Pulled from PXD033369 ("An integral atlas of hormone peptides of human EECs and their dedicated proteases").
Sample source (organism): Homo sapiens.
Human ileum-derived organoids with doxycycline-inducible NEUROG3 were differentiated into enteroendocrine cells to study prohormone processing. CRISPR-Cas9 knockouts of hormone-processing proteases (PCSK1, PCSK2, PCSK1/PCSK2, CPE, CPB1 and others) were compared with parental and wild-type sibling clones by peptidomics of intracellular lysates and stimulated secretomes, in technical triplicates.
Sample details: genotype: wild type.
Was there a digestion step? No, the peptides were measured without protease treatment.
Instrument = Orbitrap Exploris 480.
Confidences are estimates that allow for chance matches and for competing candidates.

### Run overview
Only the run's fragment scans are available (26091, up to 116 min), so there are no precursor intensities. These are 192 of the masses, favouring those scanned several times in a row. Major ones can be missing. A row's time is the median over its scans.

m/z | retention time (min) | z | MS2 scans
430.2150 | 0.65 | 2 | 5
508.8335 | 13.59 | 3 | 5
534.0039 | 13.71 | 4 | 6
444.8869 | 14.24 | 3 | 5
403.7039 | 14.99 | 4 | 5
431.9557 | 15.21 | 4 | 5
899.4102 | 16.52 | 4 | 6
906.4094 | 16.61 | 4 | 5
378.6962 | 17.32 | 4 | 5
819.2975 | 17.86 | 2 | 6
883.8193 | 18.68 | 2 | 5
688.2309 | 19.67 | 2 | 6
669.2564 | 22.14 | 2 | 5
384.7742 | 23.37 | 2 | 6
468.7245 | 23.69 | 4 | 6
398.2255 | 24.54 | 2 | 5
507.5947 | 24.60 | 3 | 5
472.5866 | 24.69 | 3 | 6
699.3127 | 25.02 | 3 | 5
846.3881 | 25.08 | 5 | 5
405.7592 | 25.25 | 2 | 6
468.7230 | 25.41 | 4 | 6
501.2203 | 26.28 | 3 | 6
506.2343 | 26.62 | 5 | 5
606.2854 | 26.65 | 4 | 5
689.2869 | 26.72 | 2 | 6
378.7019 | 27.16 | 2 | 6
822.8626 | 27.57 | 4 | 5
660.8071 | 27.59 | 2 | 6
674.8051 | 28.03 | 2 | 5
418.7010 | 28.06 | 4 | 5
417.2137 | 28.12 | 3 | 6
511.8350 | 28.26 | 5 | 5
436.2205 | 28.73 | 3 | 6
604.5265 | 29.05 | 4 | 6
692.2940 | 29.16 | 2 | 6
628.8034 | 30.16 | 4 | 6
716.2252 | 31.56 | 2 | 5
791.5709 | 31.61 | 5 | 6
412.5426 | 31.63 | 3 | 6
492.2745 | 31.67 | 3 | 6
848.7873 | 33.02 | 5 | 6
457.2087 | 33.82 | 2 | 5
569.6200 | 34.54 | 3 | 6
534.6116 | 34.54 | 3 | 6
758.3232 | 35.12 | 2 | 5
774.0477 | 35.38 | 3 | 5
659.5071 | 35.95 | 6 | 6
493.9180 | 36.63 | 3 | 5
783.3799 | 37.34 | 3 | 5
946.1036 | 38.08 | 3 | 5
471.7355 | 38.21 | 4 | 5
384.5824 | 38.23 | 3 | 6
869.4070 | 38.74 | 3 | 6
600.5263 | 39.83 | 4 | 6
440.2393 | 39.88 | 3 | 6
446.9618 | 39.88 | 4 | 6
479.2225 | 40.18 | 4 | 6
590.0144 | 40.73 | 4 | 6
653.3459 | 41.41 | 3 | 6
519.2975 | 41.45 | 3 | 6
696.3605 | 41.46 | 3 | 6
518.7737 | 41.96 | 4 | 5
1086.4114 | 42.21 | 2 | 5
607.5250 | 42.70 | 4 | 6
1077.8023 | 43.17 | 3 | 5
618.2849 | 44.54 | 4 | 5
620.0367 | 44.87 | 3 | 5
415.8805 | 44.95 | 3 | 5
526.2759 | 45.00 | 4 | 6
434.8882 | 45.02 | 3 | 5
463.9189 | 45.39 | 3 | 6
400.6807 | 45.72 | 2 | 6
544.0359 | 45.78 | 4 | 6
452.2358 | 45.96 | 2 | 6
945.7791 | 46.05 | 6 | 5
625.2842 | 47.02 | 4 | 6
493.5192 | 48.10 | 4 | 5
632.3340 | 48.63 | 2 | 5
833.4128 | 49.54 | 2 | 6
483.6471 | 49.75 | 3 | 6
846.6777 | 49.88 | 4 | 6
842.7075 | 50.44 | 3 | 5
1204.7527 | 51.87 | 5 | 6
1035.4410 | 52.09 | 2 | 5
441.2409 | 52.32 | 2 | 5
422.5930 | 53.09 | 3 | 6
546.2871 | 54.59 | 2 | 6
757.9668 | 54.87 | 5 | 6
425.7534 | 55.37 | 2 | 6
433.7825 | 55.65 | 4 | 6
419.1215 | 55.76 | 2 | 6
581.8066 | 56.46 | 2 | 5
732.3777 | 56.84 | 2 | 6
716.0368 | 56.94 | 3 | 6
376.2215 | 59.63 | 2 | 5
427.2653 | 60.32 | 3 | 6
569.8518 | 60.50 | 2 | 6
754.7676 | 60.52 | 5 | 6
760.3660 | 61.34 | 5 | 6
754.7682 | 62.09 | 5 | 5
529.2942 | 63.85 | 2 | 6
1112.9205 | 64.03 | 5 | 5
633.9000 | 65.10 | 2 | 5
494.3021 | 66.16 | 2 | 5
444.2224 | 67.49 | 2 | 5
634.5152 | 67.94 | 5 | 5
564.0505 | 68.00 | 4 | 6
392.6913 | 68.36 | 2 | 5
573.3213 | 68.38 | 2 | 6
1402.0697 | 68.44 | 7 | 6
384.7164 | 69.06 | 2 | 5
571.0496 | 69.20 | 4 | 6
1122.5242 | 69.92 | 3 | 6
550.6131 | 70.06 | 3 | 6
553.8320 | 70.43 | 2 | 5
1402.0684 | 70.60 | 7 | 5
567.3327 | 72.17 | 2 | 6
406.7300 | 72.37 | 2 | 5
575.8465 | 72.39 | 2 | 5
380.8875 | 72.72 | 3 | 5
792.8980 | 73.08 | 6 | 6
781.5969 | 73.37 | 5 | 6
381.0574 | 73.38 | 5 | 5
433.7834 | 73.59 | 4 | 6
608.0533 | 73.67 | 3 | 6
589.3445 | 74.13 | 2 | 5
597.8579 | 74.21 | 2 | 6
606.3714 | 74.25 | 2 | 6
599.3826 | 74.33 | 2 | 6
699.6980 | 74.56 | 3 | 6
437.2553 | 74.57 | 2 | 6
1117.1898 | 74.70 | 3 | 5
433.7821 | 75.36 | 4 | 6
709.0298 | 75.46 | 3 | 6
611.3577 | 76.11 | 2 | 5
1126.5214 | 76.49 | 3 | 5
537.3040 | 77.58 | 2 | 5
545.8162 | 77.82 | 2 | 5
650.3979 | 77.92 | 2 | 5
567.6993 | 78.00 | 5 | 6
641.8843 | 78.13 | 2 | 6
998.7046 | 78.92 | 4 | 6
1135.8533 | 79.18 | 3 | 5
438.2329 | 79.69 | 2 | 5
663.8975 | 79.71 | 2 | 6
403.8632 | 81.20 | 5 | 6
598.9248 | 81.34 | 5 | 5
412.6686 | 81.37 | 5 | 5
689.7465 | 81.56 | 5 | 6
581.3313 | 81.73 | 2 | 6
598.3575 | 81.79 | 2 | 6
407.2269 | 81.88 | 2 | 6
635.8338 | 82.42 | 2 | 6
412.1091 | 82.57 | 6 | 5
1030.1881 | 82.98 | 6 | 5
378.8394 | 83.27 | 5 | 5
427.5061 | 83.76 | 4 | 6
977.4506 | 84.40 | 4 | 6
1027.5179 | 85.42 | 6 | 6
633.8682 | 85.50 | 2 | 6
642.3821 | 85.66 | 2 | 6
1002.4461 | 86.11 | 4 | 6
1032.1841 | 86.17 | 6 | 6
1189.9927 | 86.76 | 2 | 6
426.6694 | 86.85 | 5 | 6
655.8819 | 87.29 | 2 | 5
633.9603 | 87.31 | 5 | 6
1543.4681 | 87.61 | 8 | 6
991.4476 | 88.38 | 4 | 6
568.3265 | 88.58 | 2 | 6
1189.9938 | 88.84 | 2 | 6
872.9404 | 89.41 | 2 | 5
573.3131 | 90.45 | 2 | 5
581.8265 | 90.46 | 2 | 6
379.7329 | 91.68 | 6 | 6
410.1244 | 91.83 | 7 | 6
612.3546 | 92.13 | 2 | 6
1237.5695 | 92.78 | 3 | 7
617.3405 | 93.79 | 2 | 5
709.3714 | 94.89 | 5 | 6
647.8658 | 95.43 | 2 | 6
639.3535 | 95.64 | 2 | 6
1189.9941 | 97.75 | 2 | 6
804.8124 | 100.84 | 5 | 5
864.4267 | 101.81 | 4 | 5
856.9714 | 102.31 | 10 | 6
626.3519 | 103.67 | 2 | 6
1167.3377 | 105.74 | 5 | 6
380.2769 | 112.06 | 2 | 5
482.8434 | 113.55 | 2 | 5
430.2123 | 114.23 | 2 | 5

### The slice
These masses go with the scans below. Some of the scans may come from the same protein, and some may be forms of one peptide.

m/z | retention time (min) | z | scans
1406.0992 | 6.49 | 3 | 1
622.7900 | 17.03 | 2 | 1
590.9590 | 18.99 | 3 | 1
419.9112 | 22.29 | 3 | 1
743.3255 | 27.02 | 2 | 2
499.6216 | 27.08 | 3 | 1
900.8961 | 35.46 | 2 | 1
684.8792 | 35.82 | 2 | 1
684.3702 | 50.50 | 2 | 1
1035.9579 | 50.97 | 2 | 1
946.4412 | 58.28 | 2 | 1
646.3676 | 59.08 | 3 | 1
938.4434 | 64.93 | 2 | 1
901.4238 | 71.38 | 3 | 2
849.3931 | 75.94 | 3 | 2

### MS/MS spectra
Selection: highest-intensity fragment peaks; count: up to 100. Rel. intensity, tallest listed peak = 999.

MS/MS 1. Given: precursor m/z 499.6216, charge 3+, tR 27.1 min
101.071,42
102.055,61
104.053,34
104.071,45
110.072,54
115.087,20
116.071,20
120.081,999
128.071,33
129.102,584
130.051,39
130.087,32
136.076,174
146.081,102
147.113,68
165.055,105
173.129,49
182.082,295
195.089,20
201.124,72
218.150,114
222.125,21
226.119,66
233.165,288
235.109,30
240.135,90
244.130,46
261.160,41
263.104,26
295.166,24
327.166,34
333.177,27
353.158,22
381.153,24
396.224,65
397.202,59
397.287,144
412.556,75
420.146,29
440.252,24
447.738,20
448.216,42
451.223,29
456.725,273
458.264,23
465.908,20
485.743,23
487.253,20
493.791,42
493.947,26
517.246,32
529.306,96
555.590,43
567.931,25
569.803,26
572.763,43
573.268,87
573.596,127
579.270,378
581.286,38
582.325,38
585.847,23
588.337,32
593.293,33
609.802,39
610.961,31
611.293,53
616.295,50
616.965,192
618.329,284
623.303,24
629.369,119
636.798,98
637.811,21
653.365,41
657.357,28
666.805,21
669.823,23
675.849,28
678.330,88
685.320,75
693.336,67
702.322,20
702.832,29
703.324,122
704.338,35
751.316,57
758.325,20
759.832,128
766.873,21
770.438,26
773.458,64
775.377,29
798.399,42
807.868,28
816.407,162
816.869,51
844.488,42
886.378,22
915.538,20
Peptide candidates:
* (pyro)-QKSLAAAAGKQELAK [0.90]
Peaks accounted for: y1 +K (147.113), y2 +A (218.150), y5 +QEL (588.337), y7 +GK (773.458), y8 +A (844.488), y9 +A (915.538), y9^2+ (458.264), y10^2+ +A (493.791), y11^2+ +A (529.306), y12^2+ +L (585.847), y13^2+ +S (629.369), b2 +(pyro)-QK (240.135), b3 +S (327.166), b4 +L (440.252), b6 +AA (582.325), b7 +A (653.365), y1-H2O (129.102), y1-NH3 (130.087), y2-NH3 (201.124), b2-H2O (222.125), precursor-NH3^3+ (493.947), imm. Q (101.071), imm. E (102.055)

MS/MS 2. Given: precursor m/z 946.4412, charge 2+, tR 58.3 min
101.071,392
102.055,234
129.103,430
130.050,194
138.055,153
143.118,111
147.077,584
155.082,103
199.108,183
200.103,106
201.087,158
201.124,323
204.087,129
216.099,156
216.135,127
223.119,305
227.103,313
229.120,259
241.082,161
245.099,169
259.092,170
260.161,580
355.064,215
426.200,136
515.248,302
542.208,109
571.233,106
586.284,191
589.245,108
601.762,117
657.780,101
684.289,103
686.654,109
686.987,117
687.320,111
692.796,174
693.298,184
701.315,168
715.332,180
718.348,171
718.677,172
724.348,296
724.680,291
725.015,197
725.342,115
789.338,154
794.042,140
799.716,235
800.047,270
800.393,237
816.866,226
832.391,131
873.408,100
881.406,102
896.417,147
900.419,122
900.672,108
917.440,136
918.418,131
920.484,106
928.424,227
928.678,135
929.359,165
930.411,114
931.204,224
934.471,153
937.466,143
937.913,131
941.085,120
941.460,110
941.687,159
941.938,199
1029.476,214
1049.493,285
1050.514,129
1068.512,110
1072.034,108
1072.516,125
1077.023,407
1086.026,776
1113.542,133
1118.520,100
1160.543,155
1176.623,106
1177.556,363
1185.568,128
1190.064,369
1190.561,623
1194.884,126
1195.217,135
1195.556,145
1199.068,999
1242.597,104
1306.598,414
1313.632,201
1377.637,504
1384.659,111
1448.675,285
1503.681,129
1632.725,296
Peptide candidates:
* DLSQAAEQDEM(ox)RLELQ [0.99]
Peaks accounted for: y1 +Q (147.077), y2 +L (260.161), y7 (934.471), y8 +D (1049.493), y9 +Q (1177.556), y10 +E (1306.598), y11 +A (1377.637), y12 +A (1448.675), y14^2+ +SQ (832.391), b2 +DL (229.120), b5 +SQA (515.248), b6 +A (586.284), b7 +E (715.332), b13 (1503.681), b14 +E (1632.725), b14^2+ (816.866), b15^2+ +L (873.408), y1-NH3 (130.050), y7-NH3 (917.440), y10-CH4SO (1242.597), y11-CH4SO (1313.632), y14-CH4SO^2+ (800.393), b4-H2O (426.200), a2 (201.124), imm. Q (101.071), imm. E (102.055)

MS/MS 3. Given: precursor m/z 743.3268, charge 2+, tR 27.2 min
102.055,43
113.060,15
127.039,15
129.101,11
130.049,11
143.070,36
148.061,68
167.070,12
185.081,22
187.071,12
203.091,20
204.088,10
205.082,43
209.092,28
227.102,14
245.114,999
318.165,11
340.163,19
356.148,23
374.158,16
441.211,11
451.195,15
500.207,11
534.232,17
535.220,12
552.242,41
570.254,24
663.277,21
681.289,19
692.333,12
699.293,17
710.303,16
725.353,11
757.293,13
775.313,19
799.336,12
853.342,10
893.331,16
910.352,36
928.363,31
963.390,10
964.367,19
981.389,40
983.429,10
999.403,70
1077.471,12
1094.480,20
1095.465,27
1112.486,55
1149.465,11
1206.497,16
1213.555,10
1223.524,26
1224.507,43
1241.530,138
Peptide candidates:
* EPNQTENDALEPE [0.99]
Peaks accounted for: y1 +E (148.061), y2 +P (245.114), y3 +E (374.158), b2 +EP (227.102), b5 +NQT (570.254), b6 +E (699.293), b8 +ND (928.363), b9 +A (999.403), b10 +L (1112.486), b11 +E (1241.530), y1-H2O (130.049), y3-H2O (356.148), b2-H2O (209.092), b4-H2O (451.195), b5-H2O (552.242), b6-H2O (681.289), b8-H2O (910.352), b9-H2O (981.389), b10-H2O (1094.480), b10-NH3 (1095.465), b11-H2O (1223.524), b11-NH3 (1224.507), a1 (102.055), int DA (187.071), int PNQ (340.163), int PNQT (441.211)

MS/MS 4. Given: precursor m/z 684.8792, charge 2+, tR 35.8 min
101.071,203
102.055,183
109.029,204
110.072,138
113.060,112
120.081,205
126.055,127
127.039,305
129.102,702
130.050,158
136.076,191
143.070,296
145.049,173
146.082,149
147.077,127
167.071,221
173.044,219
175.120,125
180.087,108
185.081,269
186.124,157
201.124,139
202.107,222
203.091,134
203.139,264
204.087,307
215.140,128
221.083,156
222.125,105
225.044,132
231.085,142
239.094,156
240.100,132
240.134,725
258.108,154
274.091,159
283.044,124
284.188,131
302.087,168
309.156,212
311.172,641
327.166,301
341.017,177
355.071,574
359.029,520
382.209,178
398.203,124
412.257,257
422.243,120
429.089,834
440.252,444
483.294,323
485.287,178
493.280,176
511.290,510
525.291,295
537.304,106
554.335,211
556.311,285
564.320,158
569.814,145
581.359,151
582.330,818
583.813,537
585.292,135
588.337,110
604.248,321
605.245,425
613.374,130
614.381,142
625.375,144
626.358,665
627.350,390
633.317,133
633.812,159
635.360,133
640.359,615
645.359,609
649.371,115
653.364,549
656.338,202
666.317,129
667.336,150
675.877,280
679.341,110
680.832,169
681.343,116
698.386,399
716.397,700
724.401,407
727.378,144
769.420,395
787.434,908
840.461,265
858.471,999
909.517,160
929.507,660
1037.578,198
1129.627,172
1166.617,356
Relative to scan 1, the neutral mass is about 128.10 Da lighter. The peaks in common include that scan's b2, b3, b4, b6 and b7. Moved by the same mass: that scan's y7 to 645.359 (y6 here), y8 to 716.397 (y7 here), y9 to 787.434 (y8 here).
Peptide candidates:
* (pyro)-QKSLAAAAGKQELA [0.99]
Peaks accounted for: y2 +LA (203.139), y5 +KQE (588.337), y6 +G (645.359), y7 +A (716.397), y8 +A (787.434), y9 +A (858.471), y10 +A (929.507), y12 +SL (1129.627), b2 +(pyro)-QK (240.134), b3 +S (327.166), b4 +L (440.252), b5 +A (511.290), b6 +A (582.330), b7 +A (653.364), b8 +A (724.401), b10 +GK (909.517), b11 +Q (1037.578), b12 +E (1166.617), b12^2+ (583.813), b13^2+ +L (640.359), y6-H2O (627.350), y7-H2O (698.386), y8-H2O (769.420), y9-H2O (840.461), y12-H2O^2+ (556.311), b2-H2O (222.125), b3-H2O (309.156), b4-H2O (422.243), b5-H2O (493.280), b6-H2O (564.320), b9-H2O^2+ (382.209), a4 (412.257), a5 (483.294), a6 (554.335), precursor-H2O^2+ (675.877), int GK (186.124), int SL (201.124), int QE-H2O (240.100), int QE (258.108), imm. Q (101.071), imm. E (102.055)

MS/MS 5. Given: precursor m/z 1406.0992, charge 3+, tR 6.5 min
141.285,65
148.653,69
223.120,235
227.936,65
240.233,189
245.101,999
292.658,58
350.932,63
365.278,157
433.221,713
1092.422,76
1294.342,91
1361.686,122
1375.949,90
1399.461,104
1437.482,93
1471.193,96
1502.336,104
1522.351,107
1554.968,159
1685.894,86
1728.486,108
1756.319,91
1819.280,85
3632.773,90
Peptide candidates: not identified

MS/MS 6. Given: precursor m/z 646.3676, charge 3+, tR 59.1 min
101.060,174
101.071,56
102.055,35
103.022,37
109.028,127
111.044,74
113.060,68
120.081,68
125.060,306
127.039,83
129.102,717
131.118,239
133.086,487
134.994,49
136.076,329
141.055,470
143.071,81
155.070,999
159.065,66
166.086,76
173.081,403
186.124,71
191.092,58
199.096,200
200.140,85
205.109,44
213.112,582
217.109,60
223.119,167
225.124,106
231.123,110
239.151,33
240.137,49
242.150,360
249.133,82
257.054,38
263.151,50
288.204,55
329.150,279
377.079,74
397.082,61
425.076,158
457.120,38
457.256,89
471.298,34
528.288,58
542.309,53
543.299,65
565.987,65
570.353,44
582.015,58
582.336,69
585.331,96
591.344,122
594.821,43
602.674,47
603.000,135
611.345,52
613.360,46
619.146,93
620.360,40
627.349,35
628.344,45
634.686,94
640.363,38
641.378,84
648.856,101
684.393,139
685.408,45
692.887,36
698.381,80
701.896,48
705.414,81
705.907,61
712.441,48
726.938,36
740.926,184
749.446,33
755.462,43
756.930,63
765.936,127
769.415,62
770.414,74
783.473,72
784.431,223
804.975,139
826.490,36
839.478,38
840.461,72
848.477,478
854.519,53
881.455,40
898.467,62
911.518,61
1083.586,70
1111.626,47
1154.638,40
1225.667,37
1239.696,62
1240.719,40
Peptide candidates:
* LQKSLAAAAGKQELAKYF [0.99]
Peaks accounted for: y1 +F (166.086), y2 +Y (329.150), y4 +AK (528.288), y5 +L (641.378), y6 +E (770.414), y7 +Q (898.467), y9 +GK (1083.586), y10 +A (1154.638), y11 +A (1225.667), y15^2+ (784.431), y16^2+ +K (848.477), y16^3+ (565.987), b2 +LQ (242.150), b5 +KSL (570.353), b7 +AA (712.441), b8 +A (783.473), b9 +A (854.519), b10 +G (911.518), b13^2+ +KQE (648.856), b14^2+ +L (705.414), b15^2+ +A (740.926), b16^2+ +K (804.975), y7-NH3 (881.455), y16-H2O^2+ (839.478), b2-NH3 (225.124), precursor-H2O^3+ (640.363), imm. Q (101.071), imm. E (102.055), imm. F (120.081), imm. Y (136.076)

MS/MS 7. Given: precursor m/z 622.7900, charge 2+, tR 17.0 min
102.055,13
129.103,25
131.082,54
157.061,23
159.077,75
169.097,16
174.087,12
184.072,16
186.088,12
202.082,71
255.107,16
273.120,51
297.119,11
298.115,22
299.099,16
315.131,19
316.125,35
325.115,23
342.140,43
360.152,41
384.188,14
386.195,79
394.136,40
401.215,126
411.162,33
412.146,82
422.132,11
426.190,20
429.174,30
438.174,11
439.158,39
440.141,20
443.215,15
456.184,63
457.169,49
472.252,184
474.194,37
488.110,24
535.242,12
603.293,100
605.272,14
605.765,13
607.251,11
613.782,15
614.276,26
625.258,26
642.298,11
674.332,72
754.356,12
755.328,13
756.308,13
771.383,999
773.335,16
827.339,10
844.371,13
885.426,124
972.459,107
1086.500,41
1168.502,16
Peptide candidates:
* SANSNPAMAPRE [0.99]
Peaks accounted for: y3 +PRE (401.215), y4 +A (472.252), y5 +M (603.293), y6 +A (674.332), y7 +P (771.383), y7^2+ (386.195), y8 +N (885.426), y8^2+ (443.215), y9 +S (972.459), y10 +N (1086.500), b2 +SA (159.077), b3 +N (273.120), b4 +S (360.152), b5 +N (474.194), b9 (844.371), y3-NH3 (384.188), y7-NH3 (754.356), y10-NH3^2+ (535.242), b3-H2O (255.107), b4-H2O (342.140), b5-H2O (456.184), b5-NH3 (457.169), b7-NH3 (625.258), b9-NH3 (827.339), a2 (131.082), precursor-H2O^2+ (613.782), precursor-NH3^2+ (614.276), int PA (169.097), int NS-CO (174.087), int NS-H2O (184.072), int AN (186.088), int NS (202.082), int NSN-H2O (298.115), int NSN (316.125), imm. E (102.055)

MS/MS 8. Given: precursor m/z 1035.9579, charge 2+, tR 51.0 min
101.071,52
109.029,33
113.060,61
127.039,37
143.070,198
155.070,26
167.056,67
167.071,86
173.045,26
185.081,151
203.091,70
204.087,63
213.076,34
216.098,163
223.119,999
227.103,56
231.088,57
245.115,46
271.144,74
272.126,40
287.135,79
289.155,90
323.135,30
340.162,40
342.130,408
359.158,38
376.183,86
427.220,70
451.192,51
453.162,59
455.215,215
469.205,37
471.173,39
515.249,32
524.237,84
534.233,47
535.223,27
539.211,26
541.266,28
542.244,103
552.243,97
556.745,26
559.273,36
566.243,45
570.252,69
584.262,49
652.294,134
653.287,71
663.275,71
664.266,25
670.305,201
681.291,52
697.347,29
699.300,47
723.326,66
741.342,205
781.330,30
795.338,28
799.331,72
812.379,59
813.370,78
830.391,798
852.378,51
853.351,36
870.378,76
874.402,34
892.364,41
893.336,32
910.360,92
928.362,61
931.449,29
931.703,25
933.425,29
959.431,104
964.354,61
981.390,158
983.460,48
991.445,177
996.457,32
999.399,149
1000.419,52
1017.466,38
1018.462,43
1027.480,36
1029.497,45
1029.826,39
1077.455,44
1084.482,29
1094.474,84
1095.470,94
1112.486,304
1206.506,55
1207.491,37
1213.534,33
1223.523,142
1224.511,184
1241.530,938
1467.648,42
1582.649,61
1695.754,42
Against scan 3, the neutral mass is about 585.26 Da heavier. The peaks in common include scan 3's b2, b5, b6, b8, b9, b10 and b11. Moved by the same mass: scan 3's y2 to 830.391 (y8 here), y3 to 959.431 (y9 here).
Peptide candidates:
* EPNQTENDALEPEDLSQAA [0.99]
Peaks accounted for: y4 (376.183), y8 (830.391), y9 +E (959.431), b2 +EP (227.103), b4 +NQ (469.205), b5 +T (570.252), b6 +E (699.300), b8 +ND (928.362), b9 +A (999.399), b10 +L (1112.486), b11 +E (1241.530), b14 +PED (1582.649), y3-NH3 (272.126), y4-NH3 (359.158), y8-H2O (812.379), y8-NH3 (813.370), b3-H2O (323.135), b4-H2O (451.192), b5-H2O (552.243), b6-H2O (681.291), b8-H2O (910.360), b9-H2O (981.390), b10-H2O (1094.474), b11-H2O (1223.523), b11-NH3 (1224.511), a11 (1213.534), int SQ (216.098), int SQA (287.135), int PNQ (340.162), int PED (342.130), int PEDL (455.215), int EPED (471.173), int PEDLS (542.244), int PEDLSQ (670.305), imm. Q (101.071), b10-H2O isotope (1095.470)

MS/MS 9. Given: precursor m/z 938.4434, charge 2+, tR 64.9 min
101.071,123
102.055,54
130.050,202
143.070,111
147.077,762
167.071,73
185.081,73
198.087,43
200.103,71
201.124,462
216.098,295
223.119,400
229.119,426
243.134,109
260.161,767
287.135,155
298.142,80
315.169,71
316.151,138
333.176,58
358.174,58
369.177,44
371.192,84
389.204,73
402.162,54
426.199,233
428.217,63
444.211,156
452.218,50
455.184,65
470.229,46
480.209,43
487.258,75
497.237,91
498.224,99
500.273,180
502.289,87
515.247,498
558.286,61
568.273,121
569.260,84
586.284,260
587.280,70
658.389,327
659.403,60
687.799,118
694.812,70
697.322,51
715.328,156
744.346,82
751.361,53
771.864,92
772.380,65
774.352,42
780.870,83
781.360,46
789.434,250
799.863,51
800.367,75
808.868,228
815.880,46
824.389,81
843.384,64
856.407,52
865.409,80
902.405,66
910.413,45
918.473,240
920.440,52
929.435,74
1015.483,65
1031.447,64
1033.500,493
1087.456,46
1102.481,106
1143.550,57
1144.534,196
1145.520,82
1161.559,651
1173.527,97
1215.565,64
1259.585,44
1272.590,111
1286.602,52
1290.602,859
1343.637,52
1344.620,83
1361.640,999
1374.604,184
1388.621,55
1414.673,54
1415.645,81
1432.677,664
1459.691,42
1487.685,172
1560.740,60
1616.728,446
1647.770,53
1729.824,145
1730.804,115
Relative to scan 2, the neutral mass is about 16.00 Da lighter. Recurring here: that scan's b2, b5, b6, b7, y1 and y2. Shifted by that mass, divided by the ion's charge: that scan's b13 to 1487.685, b14 to 1616.728, b14^2+ to 808.868, b15^2+ to 865.409, y7 to 918.473.
Peptide candidates:
* DLSQAAEQDEMRLELQ [0.99]
Peaks accounted for: y1 +Q (147.077), y2 +L (260.161), y3 +E (389.204), y4 +L (502.289), y5 +R (658.389), y6 +M (789.434), y7 +E (918.473), y8 +D (1033.500), y9 +Q (1161.559), y10 +E (1290.602), y11 +A (1361.640), y12 +A (1432.677), y13 +Q (1560.740), y13^2+ (780.870), y14 +S (1647.770), y14^2+ (824.389), b2 +DL (229.119), b3 +S (316.151), b4 +Q (444.211), b5 +A (515.247), b6 +A (586.284), b7 +E (715.328), b8 +Q (843.384), b10 +DE (1087.456), b12 +MR (1374.604), b12^2+ (687.799), b13 +L (1487.685), b13^2+ (744.346), b14 +E (1616.728), b14^2+ (808.868), b15 +L (1729.824), b15^2+ (865.409), y1-NH3 (130.050), y2-NH3 (243.134), y3-H2O (371.192), y8-H2O (1015.483), y9-H2O (1143.550), y9-NH3 (1144.534), y10-H2O (1272.590), y11-H2O (1343.637), y11-NH3 (1344.620), y12-H2O (1414.673), y12-NH3 (1415.645), y13-H2O^2+ (771.864), y14-NH3^2+ (815.880), b3-H2O (298.142), b4-H2O (426.199), b5-H2O (497.237), b5-NH3 (498.224), b6-H2O (568.273), b6-NH3 (569.260), b7-H2O (697.322), b14-H2O^2+ (799.863), b15-H2O^2+ (856.407), a2 (201.124), a6 (558.286), a13 (1459.691), precursor-H2O^2+ (929.435), int SQ-H2O (198.087), int QA (200.103), int SQ (216.098), int SQA (287.135), int SQAA (358.174), imm. Q (101.071), imm. E (102.055), b14-H2O^2+ isotope (800.367)

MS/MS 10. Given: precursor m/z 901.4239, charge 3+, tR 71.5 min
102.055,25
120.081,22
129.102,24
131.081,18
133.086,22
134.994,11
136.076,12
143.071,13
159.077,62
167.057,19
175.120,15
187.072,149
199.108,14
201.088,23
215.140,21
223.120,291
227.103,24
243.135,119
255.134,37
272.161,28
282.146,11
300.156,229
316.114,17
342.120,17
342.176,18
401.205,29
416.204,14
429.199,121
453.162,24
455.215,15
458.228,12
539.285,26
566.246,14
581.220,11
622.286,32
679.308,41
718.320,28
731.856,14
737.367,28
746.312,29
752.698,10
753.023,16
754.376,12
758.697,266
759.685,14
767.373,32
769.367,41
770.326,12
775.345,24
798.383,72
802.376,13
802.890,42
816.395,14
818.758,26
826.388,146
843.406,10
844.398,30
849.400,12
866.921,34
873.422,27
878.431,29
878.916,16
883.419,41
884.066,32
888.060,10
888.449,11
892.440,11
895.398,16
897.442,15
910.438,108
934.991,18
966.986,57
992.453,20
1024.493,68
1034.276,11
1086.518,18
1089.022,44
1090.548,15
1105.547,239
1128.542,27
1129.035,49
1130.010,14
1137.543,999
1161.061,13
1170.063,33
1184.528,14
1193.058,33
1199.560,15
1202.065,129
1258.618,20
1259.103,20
Peptide candidates:
* DALEPEDLSQAAEQDEM(ox)RLELQR [0.99]
Peaks accounted for: y1 +R (175.120), y11^2+ (731.856), y12^2+ +A (767.373), y13^2+ +A (802.890), y14^2+ +Q (866.921), y15^2+ +S (910.438), y16^2+ +L (966.986), y17^2+ +D (1024.493), y18^2+ +E (1089.022), y19^2+ +P (1137.543), y20^2+ +E (1202.065), y21^2+ +L (1258.618), b2 +DA (187.072), b3 +L (300.156), b4 +E (429.199), b7 +PED (770.326), b8 +L (883.419), y19-CH4SO^2+ (1105.547), y19-H2O^2+ (1128.542), y19-NH3^2+ (1129.035), y20-CH4SO^2+ (1170.063), y20-H2O^2+ (1193.058), b3-H2O (282.146), a2 (159.077), a3 (272.161), a4 (401.205), int EP-CO (199.108), int AE (201.088), int LE-CO (215.140), int EP (227.103), int LE (243.135), int PEDL (455.215), imm. E (102.055)

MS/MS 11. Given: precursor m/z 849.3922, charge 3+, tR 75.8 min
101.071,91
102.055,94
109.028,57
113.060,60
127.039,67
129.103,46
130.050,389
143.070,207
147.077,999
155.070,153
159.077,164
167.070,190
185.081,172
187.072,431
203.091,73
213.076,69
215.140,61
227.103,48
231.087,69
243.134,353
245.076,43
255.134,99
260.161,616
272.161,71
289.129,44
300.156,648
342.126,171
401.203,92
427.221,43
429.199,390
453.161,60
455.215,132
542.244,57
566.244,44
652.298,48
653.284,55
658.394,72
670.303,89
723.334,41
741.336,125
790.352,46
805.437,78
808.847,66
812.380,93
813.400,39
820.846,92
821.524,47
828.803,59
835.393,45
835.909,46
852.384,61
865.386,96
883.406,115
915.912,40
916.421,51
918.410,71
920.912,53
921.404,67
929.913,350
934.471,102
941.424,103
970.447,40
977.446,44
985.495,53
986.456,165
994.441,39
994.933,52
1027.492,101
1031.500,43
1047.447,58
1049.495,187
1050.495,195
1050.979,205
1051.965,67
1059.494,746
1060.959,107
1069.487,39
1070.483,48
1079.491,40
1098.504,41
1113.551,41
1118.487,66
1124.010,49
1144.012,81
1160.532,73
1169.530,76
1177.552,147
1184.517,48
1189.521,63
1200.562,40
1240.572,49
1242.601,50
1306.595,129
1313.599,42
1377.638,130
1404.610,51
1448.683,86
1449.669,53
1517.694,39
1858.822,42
Relative to scan 10, this peptide measures about 156.10 Da lighter. Recurring here: that scan's b2, b3, b4 and b8. Shifted by that mass, divided by the ion's charge: that scan's y19^2+ to 1059.494 (y18^2+ here), y20^2+ to 1124.010 (y19^2+ here).
Peptide candidates:
* DALEPEDLSQAAEQDEM(ox)RLELQ [0.99]
Peaks accounted for: y1 +Q (147.077), y2 +L (260.161), y5 +RLE (658.394), y6 +M(ox) (805.437), y7 +E (934.471), y8 +D (1049.495), y9 +Q (1177.552), y10 +E (1306.595), y11 +A (1377.638), y12 +A (1448.683), y18^2+ (1059.494), y19^2+ +E (1124.010), b2 +DA (187.072), b3 +L (300.156), b4 +E (429.199), b8 (883.406), b9 +S (970.447), b10 +Q (1098.504), b11 +A (1169.530), b12 +A (1240.572), b19^2+ (1079.491), b20^2+ +E (1144.012), b21^2+ +L (1200.562), y1-NH3 (130.050), y2-NH3 (243.134), y8-CH4SO (985.495), y8-H2O (1031.500), y9-CH4SO (1113.551), y9-NH3 (1160.532), y10-CH4SO (1242.601), y18-CH4SO^2+ (1027.492), y18-H2O^2+ (1050.495), y18-NH3^2+ (1050.979), b8-H2O (865.386), b19-H2O^2+ (1070.483), a2 (159.077), a3 (272.161), a4 (401.203), int EP (227.103), int ED (245.076), int PEDL (455.215), int PEDLS (542.244), int PEDLSQ (670.303), imm. Q (101.071), imm. E (102.055)

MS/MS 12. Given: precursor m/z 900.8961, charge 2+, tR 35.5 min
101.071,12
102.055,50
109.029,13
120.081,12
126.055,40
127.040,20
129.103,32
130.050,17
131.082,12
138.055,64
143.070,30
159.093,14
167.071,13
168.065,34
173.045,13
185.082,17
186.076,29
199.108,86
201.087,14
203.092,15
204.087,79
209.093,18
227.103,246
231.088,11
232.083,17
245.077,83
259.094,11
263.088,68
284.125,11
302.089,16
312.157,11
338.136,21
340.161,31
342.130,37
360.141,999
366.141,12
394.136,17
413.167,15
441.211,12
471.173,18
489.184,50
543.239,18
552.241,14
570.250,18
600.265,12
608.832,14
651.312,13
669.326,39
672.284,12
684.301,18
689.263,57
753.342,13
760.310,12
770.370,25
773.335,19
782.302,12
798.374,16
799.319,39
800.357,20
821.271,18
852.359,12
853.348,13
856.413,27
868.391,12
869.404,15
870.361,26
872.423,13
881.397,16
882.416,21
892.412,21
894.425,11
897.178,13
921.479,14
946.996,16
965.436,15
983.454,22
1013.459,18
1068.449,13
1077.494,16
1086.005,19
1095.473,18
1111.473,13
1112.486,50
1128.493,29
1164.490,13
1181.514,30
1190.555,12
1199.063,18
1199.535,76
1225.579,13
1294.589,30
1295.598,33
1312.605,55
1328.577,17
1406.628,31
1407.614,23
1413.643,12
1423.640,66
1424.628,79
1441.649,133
Peptide candidates:
* LSEPNQTENDALEPED [0.99]
Peaks accounted for: y2 +ED (263.088), y3 +P (360.141), y4 +E (489.184), b6 (669.326), b7 +T (770.370), b9 +EN (1013.459), b10 +D (1128.493), b12 +AL (1312.605), b13 +E (1441.649), y2-H2O (245.077), y3-H2O (342.130), y4-H2O (471.173), b3-H2O (312.157), b6-H2O (651.312), b7-NH3 (753.342), b8-H2O (881.397), b11-H2O (1181.514), b12-H2O (1294.589), b13-H2O (1423.640), b13-NH3 (1424.628), int EP-CO (199.108), int EP-H2O (209.093), int EP (227.103), int PNQ (340.161), int PNQT (441.211), int PNQTE (570.250), int PNQTEN (684.301), imm. Q (101.071), imm. E (102.055), b12-H2O isotope (1295.598)

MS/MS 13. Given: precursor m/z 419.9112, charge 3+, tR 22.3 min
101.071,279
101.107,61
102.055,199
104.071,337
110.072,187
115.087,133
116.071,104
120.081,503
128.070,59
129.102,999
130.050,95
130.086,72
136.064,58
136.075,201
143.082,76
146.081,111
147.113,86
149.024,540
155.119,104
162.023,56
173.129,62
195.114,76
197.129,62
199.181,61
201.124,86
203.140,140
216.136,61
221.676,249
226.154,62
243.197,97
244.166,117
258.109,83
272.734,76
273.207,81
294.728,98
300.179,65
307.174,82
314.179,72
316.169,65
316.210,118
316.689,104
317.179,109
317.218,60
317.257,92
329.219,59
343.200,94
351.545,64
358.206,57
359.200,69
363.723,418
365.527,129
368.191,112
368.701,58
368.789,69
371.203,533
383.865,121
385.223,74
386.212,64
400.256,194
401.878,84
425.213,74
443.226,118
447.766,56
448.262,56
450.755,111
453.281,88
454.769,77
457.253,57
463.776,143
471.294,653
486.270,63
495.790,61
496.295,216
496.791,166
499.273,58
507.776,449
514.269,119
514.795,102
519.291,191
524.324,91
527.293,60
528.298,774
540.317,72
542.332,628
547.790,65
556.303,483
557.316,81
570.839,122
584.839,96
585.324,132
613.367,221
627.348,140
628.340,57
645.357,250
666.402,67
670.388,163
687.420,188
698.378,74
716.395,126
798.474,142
Against scan 4, the neutral mass is about 111.03 Da lighter. The peaks in common include that scan's y2, y6 and y7. Moved by the same mass: scan 4's b3 to 216.136 (b2 here), b4 to 329.219 (b3 here), b5 to 400.256 (b4 here), b6 to 471.294 (b5 here), b7 to 542.332 (b6 here).
Peptide candidates:
* KSLAAAAGKQELA [0.99]
Peaks accounted for: y2 +LA (203.140), y6 (645.357), y7 +A (716.395), b2 +KS (216.136), b3 +L (329.219), b4 +A (400.256), b5 +A (471.294), b6 +A (542.332), b7 +A (613.367), b8 +G (670.388), b10^2+ +KQ (463.776), b11^2+ +E (528.298), b12^2+ +L (584.839), y6-H2O (627.348), y6-H2O^2+ (314.179), y7-H2O (698.378), b5-H2O (453.281), b6-H2O (524.324), b10-H2O^2+ (454.769), b11-H2O^2+ (519.291), a1 (101.107), int SLAA (343.200), int AGKQ (385.223), int GKQE (443.226), imm. Q (101.071), imm. E (102.055)

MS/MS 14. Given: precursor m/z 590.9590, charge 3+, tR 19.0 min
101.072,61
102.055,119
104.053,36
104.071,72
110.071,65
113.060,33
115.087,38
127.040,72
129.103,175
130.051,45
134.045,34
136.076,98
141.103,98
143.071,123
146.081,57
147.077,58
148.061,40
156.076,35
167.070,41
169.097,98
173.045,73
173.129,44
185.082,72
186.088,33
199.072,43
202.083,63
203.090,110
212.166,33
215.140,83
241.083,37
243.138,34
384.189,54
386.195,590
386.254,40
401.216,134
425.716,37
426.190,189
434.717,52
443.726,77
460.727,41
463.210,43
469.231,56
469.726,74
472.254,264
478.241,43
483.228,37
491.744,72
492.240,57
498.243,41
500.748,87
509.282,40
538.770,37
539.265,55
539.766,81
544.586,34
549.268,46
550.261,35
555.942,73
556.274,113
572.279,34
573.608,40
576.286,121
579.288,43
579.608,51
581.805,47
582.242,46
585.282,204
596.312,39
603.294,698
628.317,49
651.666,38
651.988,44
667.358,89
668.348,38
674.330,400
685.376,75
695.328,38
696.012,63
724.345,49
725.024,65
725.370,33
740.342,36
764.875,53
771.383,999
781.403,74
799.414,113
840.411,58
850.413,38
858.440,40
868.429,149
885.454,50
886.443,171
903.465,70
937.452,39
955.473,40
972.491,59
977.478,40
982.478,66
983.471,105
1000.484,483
Against scan 7, the neutral mass is about 526.29 Da heavier. The peaks in common include scan 7's y3, y4, y5, y6, y7 and y7^2+. Moved by the same mass: that scan's b2 to 685.376 (b6 here), b3 to 799.414 (b7 here), b4 to 886.443 (b8 here), b5 to 1000.484 (b9 here).
Peptide candidates:
* ELQRSANSNPAMAPRE [0.99]
Peaks accounted for: y1 +E (148.061), y3 +PR (401.216), y4 +A (472.254), y5 +M (603.294), y6 +A (674.330), y7 +P (771.383), y7^2+ (386.195), y14^2+ (764.875), b2 +EL (243.138), b6 (685.376), b7 +N (799.414), b8 +S (886.443), b8^2+ (443.726), b9 +N (1000.484), b9^2+ (500.748), b10^2+ +P (549.268), y1-H2O (130.051), y3-NH3 (384.189), b4-H2O (509.282), b5-H2O (596.312), b6-H2O (667.358), b6-NH3 (668.348), b7-H2O (781.403), b8-H2O (868.429), b8-H2O^2+ (434.717), b9-H2O (982.478), b9-NH3 (983.471), b9-H2O^2+ (491.744), b9-NH3^2+ (492.240), b11-NH3^2+ (576.286), a1 (102.055), a2 (215.140), a9 (972.491), precursor-NH3^3+ (585.282), int PA-CO (141.103), int PA (169.097), int AN (186.088), int NS (202.083), imm. Q (101.072), imm. M (104.053)

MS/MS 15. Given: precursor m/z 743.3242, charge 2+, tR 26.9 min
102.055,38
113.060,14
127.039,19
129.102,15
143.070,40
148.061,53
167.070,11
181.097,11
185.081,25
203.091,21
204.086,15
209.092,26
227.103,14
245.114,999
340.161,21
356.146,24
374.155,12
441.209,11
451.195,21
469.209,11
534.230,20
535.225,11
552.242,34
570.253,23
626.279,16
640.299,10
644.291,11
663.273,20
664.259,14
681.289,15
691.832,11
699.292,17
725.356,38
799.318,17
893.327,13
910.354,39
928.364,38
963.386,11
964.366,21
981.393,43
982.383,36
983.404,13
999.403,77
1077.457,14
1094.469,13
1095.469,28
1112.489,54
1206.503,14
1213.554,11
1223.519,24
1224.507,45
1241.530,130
The same precursor as scan 3 and at about the same time. Recurring here: that scan's b6, b8, b9, b10, b11, y1, y2 and y3.
Peptide candidates:
* EPNQTENDALEPE [0.99]
Peaks accounted for: y1 +E (148.061), y2 +P (245.114), y3 +E (374.155), b2 +EP (227.103), b4 +NQ (469.209), b5 +T (570.253), b6 +E (699.292), b8 +ND (928.364), b9 +A (999.403), b10 +L (1112.489), b11 +E (1241.530), y3-H2O (356.146), b2-H2O (209.092), b4-H2O (451.195), b5-H2O (552.242), b6-H2O (681.289), b8-H2O (910.354), b9-H2O (981.393), b9-NH3 (982.383), b10-H2O (1094.469), b10-NH3 (1095.469), b11-H2O (1223.519), b11-NH3 (1224.507), a1 (102.055), a4 (441.209), int PNQ (340.161)

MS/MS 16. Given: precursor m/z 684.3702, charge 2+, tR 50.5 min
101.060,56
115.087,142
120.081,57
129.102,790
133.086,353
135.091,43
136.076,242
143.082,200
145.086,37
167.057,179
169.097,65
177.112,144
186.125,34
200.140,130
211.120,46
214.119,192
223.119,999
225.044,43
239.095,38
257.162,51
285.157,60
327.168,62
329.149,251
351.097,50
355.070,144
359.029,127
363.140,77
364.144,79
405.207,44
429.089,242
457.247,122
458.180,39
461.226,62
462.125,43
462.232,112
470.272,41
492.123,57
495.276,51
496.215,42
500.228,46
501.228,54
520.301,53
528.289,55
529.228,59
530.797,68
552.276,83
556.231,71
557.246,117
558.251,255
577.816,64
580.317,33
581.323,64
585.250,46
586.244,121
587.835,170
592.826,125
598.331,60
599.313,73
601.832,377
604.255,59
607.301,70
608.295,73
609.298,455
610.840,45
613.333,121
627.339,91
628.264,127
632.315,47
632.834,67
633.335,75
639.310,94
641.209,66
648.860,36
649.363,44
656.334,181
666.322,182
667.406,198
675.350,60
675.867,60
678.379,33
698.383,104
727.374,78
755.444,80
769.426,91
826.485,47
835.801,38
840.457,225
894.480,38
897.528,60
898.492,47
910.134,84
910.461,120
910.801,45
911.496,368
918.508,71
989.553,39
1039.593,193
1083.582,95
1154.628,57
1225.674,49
Against scan 6, this peptide measures about 569.36 Da lighter. The peaks in common include that scan's y2, y4, y9, y10 and y11. Moved by the same mass, divided by the ion's charge: scan 6's b7 to 143.082 (b2 here), b8 to 214.119 (b3 here), b9 to 285.157 (b4 here), b16^2+ to 520.301 (b11^2+ here).
Peptide candidates:
* AAAAGKQELAKYF [0.99]
Peaks accounted for: y2 +YF (329.149), y3 +K (457.247), y4 +A (528.289), y9 (1083.582), y10 +A (1154.628), y10^2+ (577.816), y11 +A (1225.674), y11^2+ (613.333), y12^2+ +A (648.860), b2 +AA (143.082), b3 +A (214.119), b4 +A (285.157), b6 +GK (470.272), b7 +Q (598.331), b8 +E (727.374), b9 +L (840.457), b10 +A (911.496), b11 +K (1039.593), b11^2+ (520.301), b12^2+ +Y (601.832), b7-H2O (580.317), b10-NH3 (894.480), b12-H2O^2+ (592.826), a2 (115.087), a3 (186.125), a4 (257.162), precursor-NH3^2+ (675.867), imm. F (120.081), imm. Y (136.076), y12^2+ isotope (649.363)

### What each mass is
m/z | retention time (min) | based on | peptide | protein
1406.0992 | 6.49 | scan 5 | unknown | -
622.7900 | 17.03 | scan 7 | SANSNPAMAPRE | SST
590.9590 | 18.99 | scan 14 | ELQRSANSNPAMAPRE | SST
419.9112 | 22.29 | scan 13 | KSLAAAAGKQELA | SST
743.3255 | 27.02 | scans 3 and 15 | EPNQTENDALEPE | SST
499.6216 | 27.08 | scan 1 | (pyro)-QKSLAAAAGKQELAK | SST
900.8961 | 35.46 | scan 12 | LSEPNQTENDALEPED | SST
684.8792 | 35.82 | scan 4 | (pyro)-QKSLAAAAGKQELA | SST
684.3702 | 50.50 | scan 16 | AAAAGKQELAKYF | SST
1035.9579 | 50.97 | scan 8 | EPNQTENDALEPEDLSQAA | SST
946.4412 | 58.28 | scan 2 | DLSQAAEQDEM(ox)RLELQ | SST
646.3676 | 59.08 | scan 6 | LQKSLAAAAGKQELAKYF | SST
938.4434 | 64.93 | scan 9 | DLSQAAEQDEMRLELQ | SST
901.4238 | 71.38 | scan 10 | DALEPEDLSQAAEQDEM(ox)RLELQR | SST
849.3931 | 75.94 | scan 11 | DALEPEDLSQAAEQDEM(ox)RLELQ | SST

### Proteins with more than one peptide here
- Scans 1, 2, 3, 4, 6, 7, 8, 9, 10, 11, 12, 13, 14, 15 and 16: 13 peptides of Somatostatin (SST, P61278). These scans cover residues 35-52 and 57-100 of its 116 residues.